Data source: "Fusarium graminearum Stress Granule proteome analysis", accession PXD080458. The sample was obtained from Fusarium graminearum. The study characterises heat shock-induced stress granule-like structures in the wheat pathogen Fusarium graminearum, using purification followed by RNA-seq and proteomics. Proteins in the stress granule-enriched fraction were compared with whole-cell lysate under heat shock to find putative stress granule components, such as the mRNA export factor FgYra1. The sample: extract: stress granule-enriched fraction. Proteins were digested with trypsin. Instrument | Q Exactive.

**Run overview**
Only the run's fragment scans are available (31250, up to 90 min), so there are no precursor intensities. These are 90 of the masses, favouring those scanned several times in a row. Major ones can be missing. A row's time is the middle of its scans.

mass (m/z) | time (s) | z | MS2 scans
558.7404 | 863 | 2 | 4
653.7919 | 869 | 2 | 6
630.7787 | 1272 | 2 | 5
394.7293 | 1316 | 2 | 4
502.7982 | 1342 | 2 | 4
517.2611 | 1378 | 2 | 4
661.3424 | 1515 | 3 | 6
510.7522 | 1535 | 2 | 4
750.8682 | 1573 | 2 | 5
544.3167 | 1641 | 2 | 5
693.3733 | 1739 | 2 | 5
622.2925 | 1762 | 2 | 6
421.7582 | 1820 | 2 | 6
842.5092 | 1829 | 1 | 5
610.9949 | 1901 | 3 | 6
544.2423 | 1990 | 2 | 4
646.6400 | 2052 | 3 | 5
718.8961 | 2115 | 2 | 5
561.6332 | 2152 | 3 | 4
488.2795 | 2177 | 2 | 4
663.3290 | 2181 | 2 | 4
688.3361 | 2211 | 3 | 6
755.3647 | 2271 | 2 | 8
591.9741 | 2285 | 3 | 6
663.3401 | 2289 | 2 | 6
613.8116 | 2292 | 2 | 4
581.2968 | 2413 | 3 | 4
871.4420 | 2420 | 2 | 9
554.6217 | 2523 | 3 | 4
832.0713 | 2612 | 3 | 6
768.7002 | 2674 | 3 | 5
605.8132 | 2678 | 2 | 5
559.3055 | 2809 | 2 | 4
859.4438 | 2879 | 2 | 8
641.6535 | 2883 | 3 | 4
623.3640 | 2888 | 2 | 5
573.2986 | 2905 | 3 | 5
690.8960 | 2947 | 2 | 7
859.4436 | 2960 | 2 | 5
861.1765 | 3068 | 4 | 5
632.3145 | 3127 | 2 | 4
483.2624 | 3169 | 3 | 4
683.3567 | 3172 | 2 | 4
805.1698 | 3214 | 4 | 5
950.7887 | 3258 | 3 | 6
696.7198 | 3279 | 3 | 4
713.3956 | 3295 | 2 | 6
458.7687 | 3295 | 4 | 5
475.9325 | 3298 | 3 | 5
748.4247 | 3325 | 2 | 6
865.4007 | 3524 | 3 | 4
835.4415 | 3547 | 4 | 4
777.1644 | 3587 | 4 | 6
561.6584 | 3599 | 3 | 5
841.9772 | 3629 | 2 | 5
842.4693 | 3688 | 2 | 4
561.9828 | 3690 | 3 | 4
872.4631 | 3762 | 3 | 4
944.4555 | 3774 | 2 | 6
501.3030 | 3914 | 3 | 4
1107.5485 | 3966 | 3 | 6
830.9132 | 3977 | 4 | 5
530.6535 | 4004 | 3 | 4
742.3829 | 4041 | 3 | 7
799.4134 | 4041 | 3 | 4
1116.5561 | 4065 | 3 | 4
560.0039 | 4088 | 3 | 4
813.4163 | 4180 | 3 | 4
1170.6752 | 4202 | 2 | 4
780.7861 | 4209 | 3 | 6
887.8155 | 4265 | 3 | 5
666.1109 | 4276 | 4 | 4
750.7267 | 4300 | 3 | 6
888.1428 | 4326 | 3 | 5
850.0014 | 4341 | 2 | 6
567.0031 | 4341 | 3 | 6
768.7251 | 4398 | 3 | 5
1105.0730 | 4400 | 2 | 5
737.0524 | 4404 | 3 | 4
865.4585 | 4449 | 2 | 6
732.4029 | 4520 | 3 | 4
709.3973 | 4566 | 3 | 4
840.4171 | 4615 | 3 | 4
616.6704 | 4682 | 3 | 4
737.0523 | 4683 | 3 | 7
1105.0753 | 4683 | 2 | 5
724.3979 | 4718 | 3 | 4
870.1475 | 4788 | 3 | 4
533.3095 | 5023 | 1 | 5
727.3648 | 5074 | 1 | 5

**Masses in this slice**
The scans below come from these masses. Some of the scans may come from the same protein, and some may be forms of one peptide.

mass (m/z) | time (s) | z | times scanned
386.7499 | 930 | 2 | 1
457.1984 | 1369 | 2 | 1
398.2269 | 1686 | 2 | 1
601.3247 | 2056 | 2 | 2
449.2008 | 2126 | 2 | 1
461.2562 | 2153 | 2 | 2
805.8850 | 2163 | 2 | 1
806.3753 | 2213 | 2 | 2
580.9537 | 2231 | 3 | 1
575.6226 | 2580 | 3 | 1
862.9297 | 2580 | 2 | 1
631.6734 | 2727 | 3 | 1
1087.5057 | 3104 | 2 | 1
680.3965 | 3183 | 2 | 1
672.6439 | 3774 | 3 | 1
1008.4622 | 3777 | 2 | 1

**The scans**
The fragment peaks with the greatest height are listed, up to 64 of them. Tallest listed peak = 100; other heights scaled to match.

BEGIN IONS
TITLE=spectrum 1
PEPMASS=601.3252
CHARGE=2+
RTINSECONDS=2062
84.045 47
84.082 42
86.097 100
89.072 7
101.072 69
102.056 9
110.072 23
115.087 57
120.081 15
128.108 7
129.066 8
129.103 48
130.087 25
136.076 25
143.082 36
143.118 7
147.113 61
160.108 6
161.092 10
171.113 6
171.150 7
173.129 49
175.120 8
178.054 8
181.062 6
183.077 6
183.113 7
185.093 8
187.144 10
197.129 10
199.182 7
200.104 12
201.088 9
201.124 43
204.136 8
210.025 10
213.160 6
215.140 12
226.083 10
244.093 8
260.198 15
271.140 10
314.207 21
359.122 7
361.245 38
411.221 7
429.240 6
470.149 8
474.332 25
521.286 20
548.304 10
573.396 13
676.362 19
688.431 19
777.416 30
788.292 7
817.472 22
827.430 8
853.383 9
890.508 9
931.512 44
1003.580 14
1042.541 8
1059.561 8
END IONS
Matches: {"AAQNEDVLTLK": "99%"}
Protein: DNA sliding clamp PCNA (FUG_LOCUS257833, A0A4E9DPA1, Gibberella zeae)
Peak labels:
E-H2O immonium	84.045
K-NH3 immonium	84.082
L/I immonium	86.097
Q immonium	101.072
E immonium	102.056
a2	115.087
y1-H2O	129.103
y1-NH3	130.087
b2	143.082
y1	147.113
int. LT-CO	187.144
int. LT-H2O	197.129
int. AQ	200.104
int. VL	213.160
int. LT	215.140
int. NE-H2O	226.083
int. NE	244.093
y2	260.198
b3	271.140
int. VLT	314.207
int. NED	359.122
y3	361.245
y4	474.332
y9-H2O 2+	521.286
y5	573.396
y6	688.431
y7	817.472
y8	931.512
y9-NH3	1042.541
y9	1059.561

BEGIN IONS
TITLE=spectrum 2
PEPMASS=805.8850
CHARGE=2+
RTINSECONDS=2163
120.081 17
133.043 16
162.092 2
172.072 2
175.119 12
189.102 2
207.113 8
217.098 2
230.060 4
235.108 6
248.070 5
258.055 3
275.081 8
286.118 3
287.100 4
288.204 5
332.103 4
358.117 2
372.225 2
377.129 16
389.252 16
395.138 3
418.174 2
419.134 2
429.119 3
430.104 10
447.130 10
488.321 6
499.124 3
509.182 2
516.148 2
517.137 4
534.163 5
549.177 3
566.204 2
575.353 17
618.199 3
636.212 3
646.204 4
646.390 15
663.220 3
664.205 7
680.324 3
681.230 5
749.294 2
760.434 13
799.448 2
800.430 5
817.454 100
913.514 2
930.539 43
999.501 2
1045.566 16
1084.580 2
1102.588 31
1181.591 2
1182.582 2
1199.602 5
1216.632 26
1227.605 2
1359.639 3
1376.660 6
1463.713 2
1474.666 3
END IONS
Matches: {"FSC[Carbamidomethyl]NGDIGNASVTLR": "99%"}
Protein: DNA sliding clamp PCNA (FUG_LOCUS257833, A0A4E9DPA1, Gibberella zeae)
Peak labels:
F immonium	120.081
C(cam) immonium	133.043
int. NG	172.072
y1	175.119
a2	207.113
b2-H2O	217.098
int. SC[Carbamidomethyl]-H2O	230.060
b2	235.108
int. SC[Carbamidomethyl]	248.070
int. C[Carbamidomethyl]N	275.081
int. NGD	287.100
y2	288.204
int. C[Carbamidomethyl]NG	332.103
y3-NH3	372.225
b3-H2O	377.129
y3	389.252
b3	395.138
int. SC[Carbamidomethyl]NG	419.134
int. C[Carbamidomethyl]NGD	447.130
y4	488.321
b4	509.182
b5-NH3	549.177
b5	566.204
y5	575.353
y6	646.390
b6-H2O	663.220
b6-NH3	664.205
y13-NH3 2+	680.324
b6	681.230
y7	760.434
y8-H2O	799.448
y8-NH3	800.430
y8	817.454
y9-NH3	913.514
y9	930.539
y10	1045.566
y11-H2O	1084.580
y11	1102.588
y12-NH3	1199.602
y12	1216.632
y13-NH3	1359.639
y13	1376.660

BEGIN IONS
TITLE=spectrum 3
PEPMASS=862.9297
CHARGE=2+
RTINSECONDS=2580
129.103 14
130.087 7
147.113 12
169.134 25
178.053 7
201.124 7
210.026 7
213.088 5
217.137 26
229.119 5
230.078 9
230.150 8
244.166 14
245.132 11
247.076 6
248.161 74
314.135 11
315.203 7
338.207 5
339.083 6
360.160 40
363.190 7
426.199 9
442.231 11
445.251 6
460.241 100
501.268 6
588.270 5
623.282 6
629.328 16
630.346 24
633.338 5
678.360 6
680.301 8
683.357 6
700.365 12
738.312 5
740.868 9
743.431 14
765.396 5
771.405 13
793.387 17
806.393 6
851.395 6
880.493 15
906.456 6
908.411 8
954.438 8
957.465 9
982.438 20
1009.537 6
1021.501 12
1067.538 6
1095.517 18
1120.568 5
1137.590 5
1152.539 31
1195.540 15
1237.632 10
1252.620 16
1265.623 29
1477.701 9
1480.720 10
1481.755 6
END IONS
Matches: {"LMDIDQEHLGIPDTK": "99%"}
Protein: DNA sliding clamp PCNA (FUG_LOCUS257833, A0A4E9DPA1, Gibberella zeae)
Peak labels:
y1-H2O	129.103
y1-NH3	130.087
y1	147.113
int. DI-CO	201.124
int. PD	213.088
a2	217.137
int. DI	229.119
y2-H2O	230.150
b2	245.132
int. MD	247.076
y2	248.161
int. PDT	314.135
b3	360.160
y3	363.190
y4-H2O	442.231
y4	460.241
b5	588.270
y6	630.346
y12 2+	683.357
y13 2+	740.868
y7	743.431
y14 2+	806.393
y8	880.493
a8	954.438
b8	982.438
y9	1009.537
b9	1095.517
y10-NH3	1120.568
y10	1137.590
b10	1152.539
a11	1237.632
y11	1252.620
b11	1265.623
b13	1477.701
y13	1480.720

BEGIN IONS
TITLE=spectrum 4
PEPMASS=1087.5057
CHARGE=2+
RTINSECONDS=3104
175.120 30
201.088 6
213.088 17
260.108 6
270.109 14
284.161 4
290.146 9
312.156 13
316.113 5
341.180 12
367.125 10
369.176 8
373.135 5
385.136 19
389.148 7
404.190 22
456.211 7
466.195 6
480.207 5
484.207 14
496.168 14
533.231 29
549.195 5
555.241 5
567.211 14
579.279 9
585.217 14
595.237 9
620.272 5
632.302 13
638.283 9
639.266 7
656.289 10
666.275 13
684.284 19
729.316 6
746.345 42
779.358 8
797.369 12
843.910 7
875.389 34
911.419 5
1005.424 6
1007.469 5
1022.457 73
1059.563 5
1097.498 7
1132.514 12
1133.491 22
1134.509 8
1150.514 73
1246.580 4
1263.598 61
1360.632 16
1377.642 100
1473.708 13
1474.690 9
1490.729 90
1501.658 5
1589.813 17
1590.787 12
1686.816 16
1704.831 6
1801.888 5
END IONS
Matches: {"AEDGPDVLNLQFENVENDR": "99%"}
Protein: DNA sliding clamp PCNA (FUG_LOCUS257833, A0A4E9DPA1, Gibberella zeae)
Peak labels:
y1	175.120
b2	201.088
int. PD	213.088
int. DGP	270.109
y2	290.146
int. PDV	312.156
b3	316.113
int. GPDV	369.176
b4	373.135
int. DGPD	385.136
y3	404.190
y4	533.231
b6-H2O	567.211
b6	585.217
y5	632.302
a7	656.289
b7-H2O	666.275
b7	684.284
y6-NH3	729.316
y6	746.345
b8-H2O	779.358
b8	797.369
y14-H2O 2+	843.910
y7	875.389
b9	911.419
y8-NH3	1005.424
b10-NH3	1007.469
y8	1022.457
y9-H2O	1132.514
y9-NH3	1133.491
y9	1150.514
y10-NH3	1246.580
y10	1263.598
y11	1377.642
y12-NH3	1473.708
y12	1490.729
y14-H2O	1686.816
y14	1704.831
y15	1801.888

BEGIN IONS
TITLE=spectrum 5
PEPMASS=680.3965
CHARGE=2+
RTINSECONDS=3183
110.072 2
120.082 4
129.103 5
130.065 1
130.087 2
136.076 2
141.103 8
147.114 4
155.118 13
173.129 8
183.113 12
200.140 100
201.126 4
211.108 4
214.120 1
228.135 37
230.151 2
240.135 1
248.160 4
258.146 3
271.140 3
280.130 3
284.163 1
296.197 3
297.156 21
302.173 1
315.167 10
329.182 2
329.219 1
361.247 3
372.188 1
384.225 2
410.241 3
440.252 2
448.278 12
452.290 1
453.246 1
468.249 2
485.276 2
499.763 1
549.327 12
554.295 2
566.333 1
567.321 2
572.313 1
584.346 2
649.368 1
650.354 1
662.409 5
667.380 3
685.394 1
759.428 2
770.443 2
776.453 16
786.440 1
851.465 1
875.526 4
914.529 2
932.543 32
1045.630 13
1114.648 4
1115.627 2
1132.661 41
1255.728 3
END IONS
Matches: {"NISLGVNLTSLTK": "99%"}
Protein: DNA sliding clamp PCNA (FUG_LOCUS257833, A0A4E9DPA1, Gibberella zeae)
Peak labels:
y1-H2O	129.103
y1-NH3	130.087
y1	147.114
a2	200.140
b2-NH3	211.108
int. VN	214.120
b2	228.135
y2-H2O	230.151
int. SLG-H2O	240.135
y2	248.160
int. SLG	258.146
int. GVN	271.140
int. LTS-H2O	284.163
b3-H2O	297.156
int. LTS	302.173
b3	315.167
int. NLT	329.182
y3	361.247
int. LGVN	384.225
b4-H2O	410.241
y4	448.278
b5-NH3	468.249
b5	485.276
y5	549.327
b6-H2O	566.333
b6-NH3	567.321
b6	584.346
y6	662.409
y7-NH3	759.428
y7	776.453
y8	875.526
y9-H2O	914.529
y9	932.543
y10	1045.630
y11-H2O	1114.648
y11-NH3	1115.627
y11	1132.661

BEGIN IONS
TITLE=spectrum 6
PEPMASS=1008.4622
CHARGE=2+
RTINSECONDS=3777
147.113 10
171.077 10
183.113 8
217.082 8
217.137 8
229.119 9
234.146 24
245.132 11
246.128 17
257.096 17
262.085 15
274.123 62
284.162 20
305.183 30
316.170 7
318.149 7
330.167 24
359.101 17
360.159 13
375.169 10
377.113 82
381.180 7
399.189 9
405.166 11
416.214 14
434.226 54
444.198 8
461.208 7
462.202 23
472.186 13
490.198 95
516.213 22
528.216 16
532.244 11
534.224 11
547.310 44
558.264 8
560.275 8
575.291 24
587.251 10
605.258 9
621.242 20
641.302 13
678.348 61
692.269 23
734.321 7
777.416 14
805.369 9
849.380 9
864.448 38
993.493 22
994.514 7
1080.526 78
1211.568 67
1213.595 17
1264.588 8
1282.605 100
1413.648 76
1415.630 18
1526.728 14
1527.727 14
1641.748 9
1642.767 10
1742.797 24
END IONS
Matches: {"IC[Carbamidomethyl]TDLMAMSESVMIEASK": "99%"}
Protein: DNA sliding clamp PCNA (FUG_LOCUS257833, A0A4E9DPA1, Gibberella zeae)
Peak labels:
y1	147.113
int. TD	217.082
int. LM-CO	217.137
int. DL	229.119
y2	234.146
int. LM	245.132
a2	246.128
int. C[Carbamidomethyl]T	262.085
b2	274.123
y3	305.183
int. LMA	316.170
int. SVM	318.149
int. TDL	330.167
int. C[Carbamidomethyl]TD-H2O	359.101
int. DLM	360.159
b3	375.169
int. C[Carbamidomethyl]TD	377.113
y4-H2O	416.214
y4	434.226
int. TDLM	461.208
a4	462.202
b4-H2O	472.186
b4	490.198
y5	547.310
y6	678.348
b6	734.321
y7	777.416
b7	805.369
y8	864.448
y9	993.493
y10	1080.526
y11	1211.568
y12-H2O	1264.588
y12	1282.605
y13	1413.648
y14	1526.728
y14 isotope	1527.727
y15	1641.748
y16	1742.797

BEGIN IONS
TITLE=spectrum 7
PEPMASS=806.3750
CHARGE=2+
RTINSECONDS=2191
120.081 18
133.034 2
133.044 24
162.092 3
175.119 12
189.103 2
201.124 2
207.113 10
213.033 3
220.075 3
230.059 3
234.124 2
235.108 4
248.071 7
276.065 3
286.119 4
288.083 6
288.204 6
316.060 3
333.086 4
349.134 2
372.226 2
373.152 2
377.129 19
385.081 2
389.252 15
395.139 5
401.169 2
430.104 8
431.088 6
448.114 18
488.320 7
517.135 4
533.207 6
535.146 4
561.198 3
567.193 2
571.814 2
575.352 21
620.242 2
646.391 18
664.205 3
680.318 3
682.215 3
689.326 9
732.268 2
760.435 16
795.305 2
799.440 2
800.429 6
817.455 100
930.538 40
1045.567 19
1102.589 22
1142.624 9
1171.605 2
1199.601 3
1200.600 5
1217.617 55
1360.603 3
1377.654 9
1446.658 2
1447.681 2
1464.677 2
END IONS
Relative to scan 2, this peptide measures about 0.98 Da heavier. Shared peaks include scan 2's y4, y5, y6, y7, y8, y9, y10 and y11. Moved by the same mass: that scan's b5 to 567.193, b6 to 682.215, y12 to 1217.617, y13 to 1377.654.
Matches: {"FSC[Carbamidomethyl]N[Deamidated]GDIGNASVTLR": "99%"}
Protein: DNA sliding clamp PCNA (FUG_LOCUS257833, A0A4E9DPA1, Gibberella zeae)
Peak labels:
F immonium	120.081
C(cam) immonium	133.044
y1	175.119
int. VT	201.124
a2	207.113
int. SC[Carbamidomethyl]-CO	220.075
int. SC[Carbamidomethyl]-H2O	230.059
b2	235.108
int. SC[Carbamidomethyl]	248.071
int. C[Carbamidomethyl]N[Deamidated]	276.065
int. N[Deamidated]GD	288.083
y2	288.204
int. C[Carbamidomethyl]N[Deamidated]G	333.086
y3-NH3	372.226
b3-H2O	377.129
y3	389.252
b3	395.139
int. N[Deamidated]GDI	401.169
int. C[Carbamidomethyl]N[Deamidated]GD	448.114
y4	488.320
b5	567.193
y5	575.352
y6	646.391
b6-H2O	664.205
y13-H2O 2+	680.318
b6	682.215
y13 2+	689.326
y7	760.435
b7	795.305
y8-H2O	799.440
y8-NH3	800.429
y8	817.455
y9	930.538
y10	1045.567
y11	1102.589
y12-H2O	1199.601
y12	1217.617
y13	1377.654
y14-H2O	1446.658
y14	1464.677

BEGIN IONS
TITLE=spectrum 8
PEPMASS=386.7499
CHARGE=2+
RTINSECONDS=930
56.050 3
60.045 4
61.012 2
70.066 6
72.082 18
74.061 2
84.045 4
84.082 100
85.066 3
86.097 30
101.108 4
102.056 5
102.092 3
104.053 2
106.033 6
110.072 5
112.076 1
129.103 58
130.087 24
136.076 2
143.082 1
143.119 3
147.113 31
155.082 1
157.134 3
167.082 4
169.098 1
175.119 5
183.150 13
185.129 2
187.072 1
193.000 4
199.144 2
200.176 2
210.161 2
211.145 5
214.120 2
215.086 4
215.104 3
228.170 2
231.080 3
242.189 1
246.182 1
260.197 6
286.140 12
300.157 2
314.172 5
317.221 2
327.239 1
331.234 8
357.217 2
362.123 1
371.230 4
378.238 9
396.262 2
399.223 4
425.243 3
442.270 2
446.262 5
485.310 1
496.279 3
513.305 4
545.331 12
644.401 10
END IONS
Matches: {"KVVDAIK": "99%"}
Protein: DNA sliding clamp PCNA (FUG_LOCUS257833, A0A4E9DPA1, Gibberella zeae)
Peak labels:
V immonium	72.082
K-NH3 immonium	84.082
L/I immonium	86.097
a1	101.108
y1-H2O	129.103
y1-NH3	130.087
y1	147.113
a2	200.176
b2-H2O	210.161
b2-NH3	211.145
b2	228.170
y2-H2O	242.189
y2	260.197
int. VDA	286.140
int. DAI	300.157
int. VVD	314.172
b3	327.239
y3	331.234
precursor-NH3 2+	378.238
int. VDAI	399.223
b4-NH3	425.243
b4	442.270
y4	446.262
a5	485.310
b5-NH3	496.279
b5	513.305
y5	545.331
y6	644.401

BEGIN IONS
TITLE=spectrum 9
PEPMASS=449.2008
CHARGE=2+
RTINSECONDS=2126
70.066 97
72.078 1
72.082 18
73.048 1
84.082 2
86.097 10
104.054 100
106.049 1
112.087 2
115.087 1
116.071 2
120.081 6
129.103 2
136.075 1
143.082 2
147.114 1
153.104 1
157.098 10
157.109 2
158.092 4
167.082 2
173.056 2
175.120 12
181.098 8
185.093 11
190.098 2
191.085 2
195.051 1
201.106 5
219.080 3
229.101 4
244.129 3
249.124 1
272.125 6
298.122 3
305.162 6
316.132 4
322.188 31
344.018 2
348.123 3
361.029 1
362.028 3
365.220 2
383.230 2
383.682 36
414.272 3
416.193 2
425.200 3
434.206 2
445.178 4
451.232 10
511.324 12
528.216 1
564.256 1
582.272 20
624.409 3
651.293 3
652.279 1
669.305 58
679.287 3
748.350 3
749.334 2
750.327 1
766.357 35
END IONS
Matches: {"MPSMEFR": "99%"}
Protein: DNA sliding clamp PCNA (FUG_LOCUS257833, A0A4E9DPA1, Gibberella zeae)
Peak labels:
P immonium	70.066
M immonium	104.054
R-NH3 immonium	112.087
F immonium	120.081
int. PS-CO	157.098
y1-H2O	157.109
y1-NH3	158.092
int. PS-H2O	167.082
y1	175.120
int. PS	185.093
int. SM-CO	191.085
a2	201.106
int. SM	219.080
b2	229.101
b3-H2O	298.122
y2-NH3	305.162
b3	316.132
y2	322.188
int. SME	348.123
y6 2+	383.682
y3-NH3	434.206
int. PSME	445.178
y3	451.232
y4-H2O	564.256
y4	582.272
y5-H2O	651.293
y5-NH3	652.279
y5	669.305
y6-H2O	748.350
y6-NH3	749.334
y6	766.357

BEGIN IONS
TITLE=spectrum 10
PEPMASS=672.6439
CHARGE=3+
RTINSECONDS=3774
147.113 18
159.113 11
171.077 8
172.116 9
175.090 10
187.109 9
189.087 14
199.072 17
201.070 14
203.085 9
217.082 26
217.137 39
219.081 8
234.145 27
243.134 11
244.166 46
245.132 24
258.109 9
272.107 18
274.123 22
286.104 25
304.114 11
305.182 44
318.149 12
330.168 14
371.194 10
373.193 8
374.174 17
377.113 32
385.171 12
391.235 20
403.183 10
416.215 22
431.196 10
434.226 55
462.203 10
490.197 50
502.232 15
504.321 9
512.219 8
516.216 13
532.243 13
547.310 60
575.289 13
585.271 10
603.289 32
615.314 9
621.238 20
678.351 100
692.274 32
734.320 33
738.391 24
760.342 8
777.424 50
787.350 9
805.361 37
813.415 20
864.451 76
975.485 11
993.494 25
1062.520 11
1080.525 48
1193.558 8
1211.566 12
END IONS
Same neutral mass as scan 6, in a different charge state and at about the same time. Shared peaks include scan 6's y4, y5, y6, y7, y8, y9, y10 and y11.
Matches: {"IC[Carbamidomethyl]TDLMAMSESVMIEASK": "99%"}
Protein: DNA sliding clamp PCNA (FUG_LOCUS257833, A0A4E9DPA1, Gibberella zeae)
Peak labels:
y1	147.113
int. SV-CO	159.113
int. MA-CO	175.090
int. SV	187.109
int. TD-CO	189.087
int. TD-H2O	199.072
int. MS-H2O	201.070
int. MA	203.085
int. TD	217.082
int. LM-CO	217.137
int. MS	219.081
y2	234.145
int. IE	243.134
int. LM	245.132
b2	274.123
int. SES-H2O	286.104
int. SES	304.114
y3	305.182
int. SVM	318.149
int. TDL	330.168
int. MIE	374.174
int. C[Carbamidomethyl]TD	377.113
int. SESV	403.183
y4-H2O	416.215
int. DLMA	431.196
y4	434.226
a4	462.203
b4	490.197
y5	547.310
b5-H2O	585.271
y6	678.351
b6	734.320
y7	777.424
b7-H2O	787.350
b7	805.361
y8	864.451
y9-H2O	975.485
y9	993.494
y10-H2O	1062.520
y10	1080.525
y11-H2O	1193.558
y11	1211.566

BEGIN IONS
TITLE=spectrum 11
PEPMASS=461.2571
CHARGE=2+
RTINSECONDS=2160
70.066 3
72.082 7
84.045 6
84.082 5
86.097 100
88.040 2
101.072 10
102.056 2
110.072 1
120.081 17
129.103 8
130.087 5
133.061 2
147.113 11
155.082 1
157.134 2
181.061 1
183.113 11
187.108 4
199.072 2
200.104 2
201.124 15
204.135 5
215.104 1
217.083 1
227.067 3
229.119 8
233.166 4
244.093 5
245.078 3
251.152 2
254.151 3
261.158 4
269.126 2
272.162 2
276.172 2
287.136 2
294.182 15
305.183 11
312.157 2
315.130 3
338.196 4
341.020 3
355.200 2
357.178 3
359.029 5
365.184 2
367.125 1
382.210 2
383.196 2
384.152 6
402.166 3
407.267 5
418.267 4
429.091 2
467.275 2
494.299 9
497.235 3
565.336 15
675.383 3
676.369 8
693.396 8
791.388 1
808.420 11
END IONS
Matches: {"LDQASLFK": "99%"}
Protein: DNA sliding clamp PCNA (FUG_LOCUS257833, A0A4E9DPA1, Gibberella zeae)
Peak labels:
Q-NH3 immonium	84.045
K-NH3 immonium	84.082
L/I immonium	86.097
D immonium	88.040
Q immonium	101.072
F immonium	120.081
y1-H2O	129.103
y1-NH3	130.087
y1	147.113
int. QA	200.104
a2	201.124
b2	229.119
int. LF-CO	233.166
int. DQ	244.093
int. ASL-H2O	254.151
int. LF	261.158
int. QAS-H2O	269.126
int. ASL	272.162
y2-H2O	276.172
int. QAS	287.136
y2	294.182
int. DQA	315.130
y6-H2O 2+	338.196
b3	357.178
int. DQAS	402.166
y3	407.267
y4	494.299
b5-H2O	497.235
y5	565.336
y6-H2O	675.383
y6-NH3	676.369
y6	693.396
y7	808.420

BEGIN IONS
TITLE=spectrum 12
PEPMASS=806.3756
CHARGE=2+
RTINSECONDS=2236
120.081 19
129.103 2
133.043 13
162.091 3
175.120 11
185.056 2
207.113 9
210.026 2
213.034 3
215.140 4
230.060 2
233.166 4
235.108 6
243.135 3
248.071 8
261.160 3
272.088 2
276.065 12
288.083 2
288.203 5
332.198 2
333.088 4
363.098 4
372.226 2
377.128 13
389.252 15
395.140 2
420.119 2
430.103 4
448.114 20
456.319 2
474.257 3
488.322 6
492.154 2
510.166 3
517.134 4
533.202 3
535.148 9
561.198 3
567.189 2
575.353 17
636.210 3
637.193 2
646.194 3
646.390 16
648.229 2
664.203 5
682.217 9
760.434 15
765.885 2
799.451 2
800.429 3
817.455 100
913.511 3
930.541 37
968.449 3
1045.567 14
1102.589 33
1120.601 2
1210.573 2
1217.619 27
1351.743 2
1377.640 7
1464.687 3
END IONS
The same precursor as scan 7. Shared peaks include that scan's y7, y8, y9, y10, y11, y12, y13 and y14.
Matches: {"FSC[Carbamidomethyl]N[Deamidated]GDIGNASVTLR": "99%"}
Protein: DNA sliding clamp PCNA (FUG_LOCUS257833, A0A4E9DPA1, Gibberella zeae)
Peak labels:
F immonium	120.081
C(cam) immonium	133.043
y1	175.120
a2	207.113
int. TL	215.140
int. SC[Carbamidomethyl]-H2O	230.060
b2	235.108
int. SC[Carbamidomethyl]	248.071
int. C[Carbamidomethyl]N[Deamidated]	276.065
int. N[Deamidated]GD	288.083
y2	288.203
int. C[Carbamidomethyl]N[Deamidated]G	333.088
int. SC[Carbamidomethyl]N[Deamidated]	363.098
y3-NH3	372.226
b3-H2O	377.128
y3	389.252
b3	395.140
int. SC[Carbamidomethyl]N[Deamidated]G	420.119
int. C[Carbamidomethyl]N[Deamidated]GD	448.114
y4	488.322
b4-H2O	492.154
b4	510.166
b5	567.189
y5	575.353
y6	646.390
b6-H2O	664.203
b6	682.217
y7	760.434
y8-H2O	799.451
y8-NH3	800.429
y8	817.455
y9-NH3	913.511
y9	930.541
y10	1045.567
y11	1102.589
y12	1217.619
y13	1377.640
y14	1464.687

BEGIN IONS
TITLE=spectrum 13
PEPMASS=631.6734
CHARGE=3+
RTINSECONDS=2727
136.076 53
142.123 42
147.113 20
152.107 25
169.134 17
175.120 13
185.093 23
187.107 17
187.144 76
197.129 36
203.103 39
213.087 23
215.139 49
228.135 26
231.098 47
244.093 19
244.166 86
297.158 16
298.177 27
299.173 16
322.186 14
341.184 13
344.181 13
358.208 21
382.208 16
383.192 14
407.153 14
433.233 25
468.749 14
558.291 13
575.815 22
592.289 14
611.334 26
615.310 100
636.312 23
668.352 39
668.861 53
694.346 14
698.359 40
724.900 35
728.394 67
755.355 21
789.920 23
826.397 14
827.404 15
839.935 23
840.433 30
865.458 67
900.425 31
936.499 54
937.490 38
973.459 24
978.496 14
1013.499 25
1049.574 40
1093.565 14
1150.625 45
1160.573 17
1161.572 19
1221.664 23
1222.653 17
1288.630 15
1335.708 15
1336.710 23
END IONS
Matches: {"LTTELNATLAHLGAENPK": "99%"}
Protein: Aminoacylproline aminopeptidase (FUG_LOCUS428808, A0A4E9EEC5, Gibberella zeae)
Peak labels:
y1	147.113
int. TT-H2O	185.093
a2	187.144
b2-H2O	197.129
int. TT	203.103
int. TE-H2O	213.087
b2	215.139
int. LN	228.135
int. TE	231.098
int. EN	244.093
y2	244.166
b3-H2O	298.177
int. LNA	299.173
int. LAH	322.186
y3-NH3	341.184
int. TEL	344.181
y3	358.208
y8 2+	433.233
y9 2+	468.749
y5	558.291
y11 2+	575.815
y12 2+	611.334
y6	615.310
y13 2+	668.352
y14 2+	724.900
y7	728.394
b8-NH3	827.404
y16 2+	839.935
y16 2+ isotope	840.433
y8	865.458
y9	936.499
y10	1049.574
y11	1150.625
y12	1221.664

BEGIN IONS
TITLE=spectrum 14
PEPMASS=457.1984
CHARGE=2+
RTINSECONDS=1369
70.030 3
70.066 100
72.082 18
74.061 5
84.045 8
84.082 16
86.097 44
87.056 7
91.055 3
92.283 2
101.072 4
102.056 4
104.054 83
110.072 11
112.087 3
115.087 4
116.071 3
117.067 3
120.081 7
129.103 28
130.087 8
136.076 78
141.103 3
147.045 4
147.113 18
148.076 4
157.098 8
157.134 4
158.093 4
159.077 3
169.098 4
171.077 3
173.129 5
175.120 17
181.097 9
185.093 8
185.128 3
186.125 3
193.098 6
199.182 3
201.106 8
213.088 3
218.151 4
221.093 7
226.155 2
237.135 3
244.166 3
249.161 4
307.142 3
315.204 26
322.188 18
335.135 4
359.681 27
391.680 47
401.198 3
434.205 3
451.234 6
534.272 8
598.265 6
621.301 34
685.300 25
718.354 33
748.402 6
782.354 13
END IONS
Compared with scan 9, this peptide measures about 16.00 Da heavier. Recurring here: scan 9's y1, y2 and y3. Moved by the same mass, divided by the ion's charge: scan 9's y4 to 598.265, y5 to 685.300, y6 to 782.354, y6 2+ to 391.680.
Matches: {"MPSM[Oxidation]EFR": "99%"}
Protein: DNA sliding clamp PCNA (FUG_LOCUS257833, A0A4E9DPA1, Gibberella zeae)
Peak labels:
P immonium	70.066
E-H2O immonium	84.045
E immonium	102.056
M immonium	104.054
R-NH3 immonium	112.087
F immonium	120.081
y1-NH3	158.093
y1	175.120
a2	201.106
y2	322.188
y6-CH4SO 2+	359.681
y6 2+	391.680
y3-NH3	434.205
y3	451.234
y4-CH4SO	534.272
y4	598.265
y5-CH4SO	621.301
y5	685.300
y6-CH4SO	718.354
y6	782.354

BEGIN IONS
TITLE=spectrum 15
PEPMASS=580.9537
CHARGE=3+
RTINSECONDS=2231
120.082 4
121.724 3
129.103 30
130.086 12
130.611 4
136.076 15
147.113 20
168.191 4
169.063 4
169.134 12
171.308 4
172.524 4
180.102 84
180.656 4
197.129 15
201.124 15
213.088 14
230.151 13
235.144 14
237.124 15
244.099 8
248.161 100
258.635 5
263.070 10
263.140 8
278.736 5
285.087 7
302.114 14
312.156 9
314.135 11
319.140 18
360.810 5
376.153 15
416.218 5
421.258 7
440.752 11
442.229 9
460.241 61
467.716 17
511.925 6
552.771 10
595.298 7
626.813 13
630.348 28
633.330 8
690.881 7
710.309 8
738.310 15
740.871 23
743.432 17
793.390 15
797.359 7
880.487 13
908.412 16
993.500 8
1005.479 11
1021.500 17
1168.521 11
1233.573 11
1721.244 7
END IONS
Against scan 3, this peptide measures about 15.99 Da heavier. The peaks in common include scan 3's y1, y2, y4, y6, y7, y8 and y13 2+. Shifted by that mass: scan 3's b3 to 376.153, b10 to 1168.521.
Matches: {"LM[Oxidation]DIDQEHLGIPDTK": "99%"}
Protein: DNA sliding clamp PCNA (FUG_LOCUS257833, A0A4E9DPA1, Gibberella zeae)
Peak labels:
y1-H2O	129.103
y1-NH3	130.086
y1	147.113
b2-CH4SO	197.129
y2-H2O	230.151
y2	248.161
b3-CH4SO	312.156
int. PDT	314.135
b3	376.153
int. HLGI	421.258
y8 2+	440.752
y4-H2O	442.229
y4	460.241
y11 2+	626.813
y6	630.348
y13 2+	740.871
y7	743.432
y8	880.487
b10	1168.521

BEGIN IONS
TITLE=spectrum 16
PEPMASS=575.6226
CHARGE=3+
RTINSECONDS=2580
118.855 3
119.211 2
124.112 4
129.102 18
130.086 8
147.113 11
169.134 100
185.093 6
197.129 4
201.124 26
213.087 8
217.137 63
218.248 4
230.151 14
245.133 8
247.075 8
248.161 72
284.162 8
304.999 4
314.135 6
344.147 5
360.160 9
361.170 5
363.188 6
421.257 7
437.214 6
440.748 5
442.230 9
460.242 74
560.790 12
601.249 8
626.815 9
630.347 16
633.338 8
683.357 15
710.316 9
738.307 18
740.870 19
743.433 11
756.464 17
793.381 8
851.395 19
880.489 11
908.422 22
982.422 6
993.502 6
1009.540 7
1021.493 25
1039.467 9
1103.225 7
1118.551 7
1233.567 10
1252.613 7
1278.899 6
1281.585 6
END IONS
The same neutral mass as scan 3, at another charge and at about the same time. Shared peaks include scan 3's y4, y6, y7, y8, y9, y11, y12 2+ and y13 2+.
Matches: {"LMDIDQEHLGIPDTK": "99%"}
Protein: DNA sliding clamp PCNA (FUG_LOCUS257833, A0A4E9DPA1, Gibberella zeae)
Peak labels:
y1-H2O	129.102
y1-NH3	130.086
y1	147.113
int. PD-CO	185.093
int. PD	213.087
a2	217.137
y2-H2O	230.151
b2	245.133
int. MD	247.075
y2	248.161
int. PDT	314.135
int. DID	344.147
b3	360.160
y3	363.188
int. HLGI	421.257
int. EHLG	437.214
y8 2+	440.748
y4-H2O	442.230
y4	460.242
y10-NH3 2+	560.790
y11 2+	626.815
y6	630.347
y12 2+	683.357
y13 2+	740.870
y7	743.433
y8	880.489
y9	1009.540
y11	1252.613

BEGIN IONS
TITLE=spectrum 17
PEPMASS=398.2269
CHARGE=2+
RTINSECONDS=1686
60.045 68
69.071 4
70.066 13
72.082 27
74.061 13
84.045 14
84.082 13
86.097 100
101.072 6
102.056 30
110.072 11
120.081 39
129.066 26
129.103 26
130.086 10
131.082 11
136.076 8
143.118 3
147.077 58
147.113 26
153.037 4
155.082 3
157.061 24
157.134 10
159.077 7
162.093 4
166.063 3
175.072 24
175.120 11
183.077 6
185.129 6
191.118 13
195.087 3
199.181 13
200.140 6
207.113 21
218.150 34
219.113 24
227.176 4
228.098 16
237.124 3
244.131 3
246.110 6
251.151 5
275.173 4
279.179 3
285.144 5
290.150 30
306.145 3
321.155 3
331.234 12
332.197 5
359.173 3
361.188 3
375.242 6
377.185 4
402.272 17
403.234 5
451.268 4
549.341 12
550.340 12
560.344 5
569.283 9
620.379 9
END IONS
Matches: {"SSAFAIAK at M+1": "99%"}
Protein: Aminoacylproline aminopeptidase (FUG_LOCUS428808, A0A4E9EEC5, Gibberella zeae)
Peak labels:
a1	60.045
K-NH3 immonium	84.082
L/I immonium	86.097
F immonium	120.081
y1-H2O	129.103
y1-NH3	130.086
int. SA-CO	131.082
a2	147.077
y1	147.113
b2-H2O	157.061
int. AI-CO	157.134
int. SA	159.077
b2	175.072
int. AI	185.129
int. AF-CO	191.118
y2-H2O	200.140
y2	218.150
int. AF	219.113
b3-H2O	228.098
b3	246.110
y5 2+	275.173
int. AFA	290.150
int. SAF	306.145
y3	331.234
int. FAI	332.197
int. SAFA	377.185
y4	402.272
int. AFAI	403.234
y5	549.341
y5 isotope	550.340
y6	620.379

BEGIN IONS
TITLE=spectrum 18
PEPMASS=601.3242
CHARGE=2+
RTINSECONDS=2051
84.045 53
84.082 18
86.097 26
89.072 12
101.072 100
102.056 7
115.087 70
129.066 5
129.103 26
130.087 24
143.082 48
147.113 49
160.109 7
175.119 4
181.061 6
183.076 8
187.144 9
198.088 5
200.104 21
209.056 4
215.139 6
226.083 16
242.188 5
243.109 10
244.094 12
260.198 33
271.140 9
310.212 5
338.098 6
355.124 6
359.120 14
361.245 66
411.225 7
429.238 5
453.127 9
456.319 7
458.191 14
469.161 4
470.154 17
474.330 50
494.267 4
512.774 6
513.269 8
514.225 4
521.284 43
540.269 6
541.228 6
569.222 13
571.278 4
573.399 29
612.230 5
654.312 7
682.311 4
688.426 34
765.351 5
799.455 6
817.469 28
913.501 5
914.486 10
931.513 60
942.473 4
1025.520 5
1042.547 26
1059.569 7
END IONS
The same precursor as scan 1 and at about the same time. The peaks in common include scan 1's y2, y3, y4, y5, y6, y7, y8 and y9.
Matches: {"AAQNEDVLTLK": "99%"}
Protein: DNA sliding clamp PCNA (FUG_LOCUS257833, A0A4E9DPA1, Gibberella zeae)
Peak labels:
E-H2O immonium	84.045
K-NH3 immonium	84.082
L/I immonium	86.097
Q immonium	101.072
E immonium	102.056
a2	115.087
y1-H2O	129.103
y1-NH3	130.087
b2	143.082
y1	147.113
int. LT-CO	187.144
int. AQ	200.104
int. LT	215.139
int. NE-H2O	226.083
y2-H2O	242.188
int. QN	243.109
int. NE	244.094
y2	260.198
b3	271.140
int. NED	359.120
y3	361.245
int. DVLT	429.238
y4-H2O	456.319
int. NEDV	458.191
y4	474.330
b5	514.225
y9-H2O 2+	521.284
y5	573.399
b6-NH3	612.230
y6	688.426
y7-H2O	799.455
y7	817.469
y8-H2O	913.501
y8-NH3	914.486
y8	931.513
y9-NH3	1042.547
y9	1059.569

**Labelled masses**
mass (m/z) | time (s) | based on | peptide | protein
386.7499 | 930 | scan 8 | KVVDAIK | DNA sliding clamp PCNA (A0A4E9DPA1)
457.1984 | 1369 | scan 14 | MPSM[Oxidation]EFR | DNA sliding clamp PCNA (A0A4E9DPA1)
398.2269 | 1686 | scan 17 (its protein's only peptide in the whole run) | SSAFAIAK at M+1 | Aminoacylproline aminopeptidase (A0A4E9EEC5) (rests on one peptide)
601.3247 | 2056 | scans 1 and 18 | AAQNEDVLTLK | DNA sliding clamp PCNA (A0A4E9DPA1)
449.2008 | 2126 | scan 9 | MPSMEFR | DNA sliding clamp PCNA (A0A4E9DPA1)
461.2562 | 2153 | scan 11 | LDQASLFK | DNA sliding clamp PCNA (A0A4E9DPA1)
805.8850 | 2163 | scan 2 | FSC[Carbamidomethyl]NGDIGNASVTLR | DNA sliding clamp PCNA (A0A4E9DPA1)
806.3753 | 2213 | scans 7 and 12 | FSC[Carbamidomethyl]N[Deamidated]GDIGNASVTLR | DNA sliding clamp PCNA (A0A4E9DPA1)
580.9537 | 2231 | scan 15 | LM[Oxidation]DIDQEHLGIPDTK | DNA sliding clamp PCNA (A0A4E9DPA1)
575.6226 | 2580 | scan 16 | LMDIDQEHLGIPDTK | DNA sliding clamp PCNA (A0A4E9DPA1)
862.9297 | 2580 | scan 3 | LMDIDQEHLGIPDTK | DNA sliding clamp PCNA (A0A4E9DPA1)
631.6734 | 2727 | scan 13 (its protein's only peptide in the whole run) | LTTELNATLAHLGAENPK | Aminoacylproline aminopeptidase (A0A4E9EEC5) (rests on one peptide)
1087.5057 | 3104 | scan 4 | AEDGPDVLNLQFENVENDR | DNA sliding clamp PCNA (A0A4E9DPA1)
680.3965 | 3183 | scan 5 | NISLGVNLTSLTK | DNA sliding clamp PCNA (A0A4E9DPA1)
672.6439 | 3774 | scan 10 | IC[Carbamidomethyl]TDLMAMSESVMIEASK | DNA sliding clamp PCNA (A0A4E9DPA1)
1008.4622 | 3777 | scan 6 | IC[Carbamidomethyl]TDLMAMSESVMIEASK | DNA sliding clamp PCNA (A0A4E9DPA1)

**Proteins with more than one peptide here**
- Scans 1, 2, 3, 4, 5, 6, 7, 8, 9, 10, 11, 12, 14, 15, 16 and 18: 9 peptides of DNA sliding clamp PCNA (FUG_LOCUS257833, A0A4E9DPA1, Gibberella zeae). These scans cover residues 634-648, 693-705, 709-738, 746-760, 767-773, 775-792 and 797-811 of its 888 residues.
- Scans 13 and 17: 2 peptides of Aminoacylproline aminopeptidase (FUG_LOCUS428808, A0A4E9EEC5, Gibberella zeae). These scans cover residues 536-561 of its 1605 residues.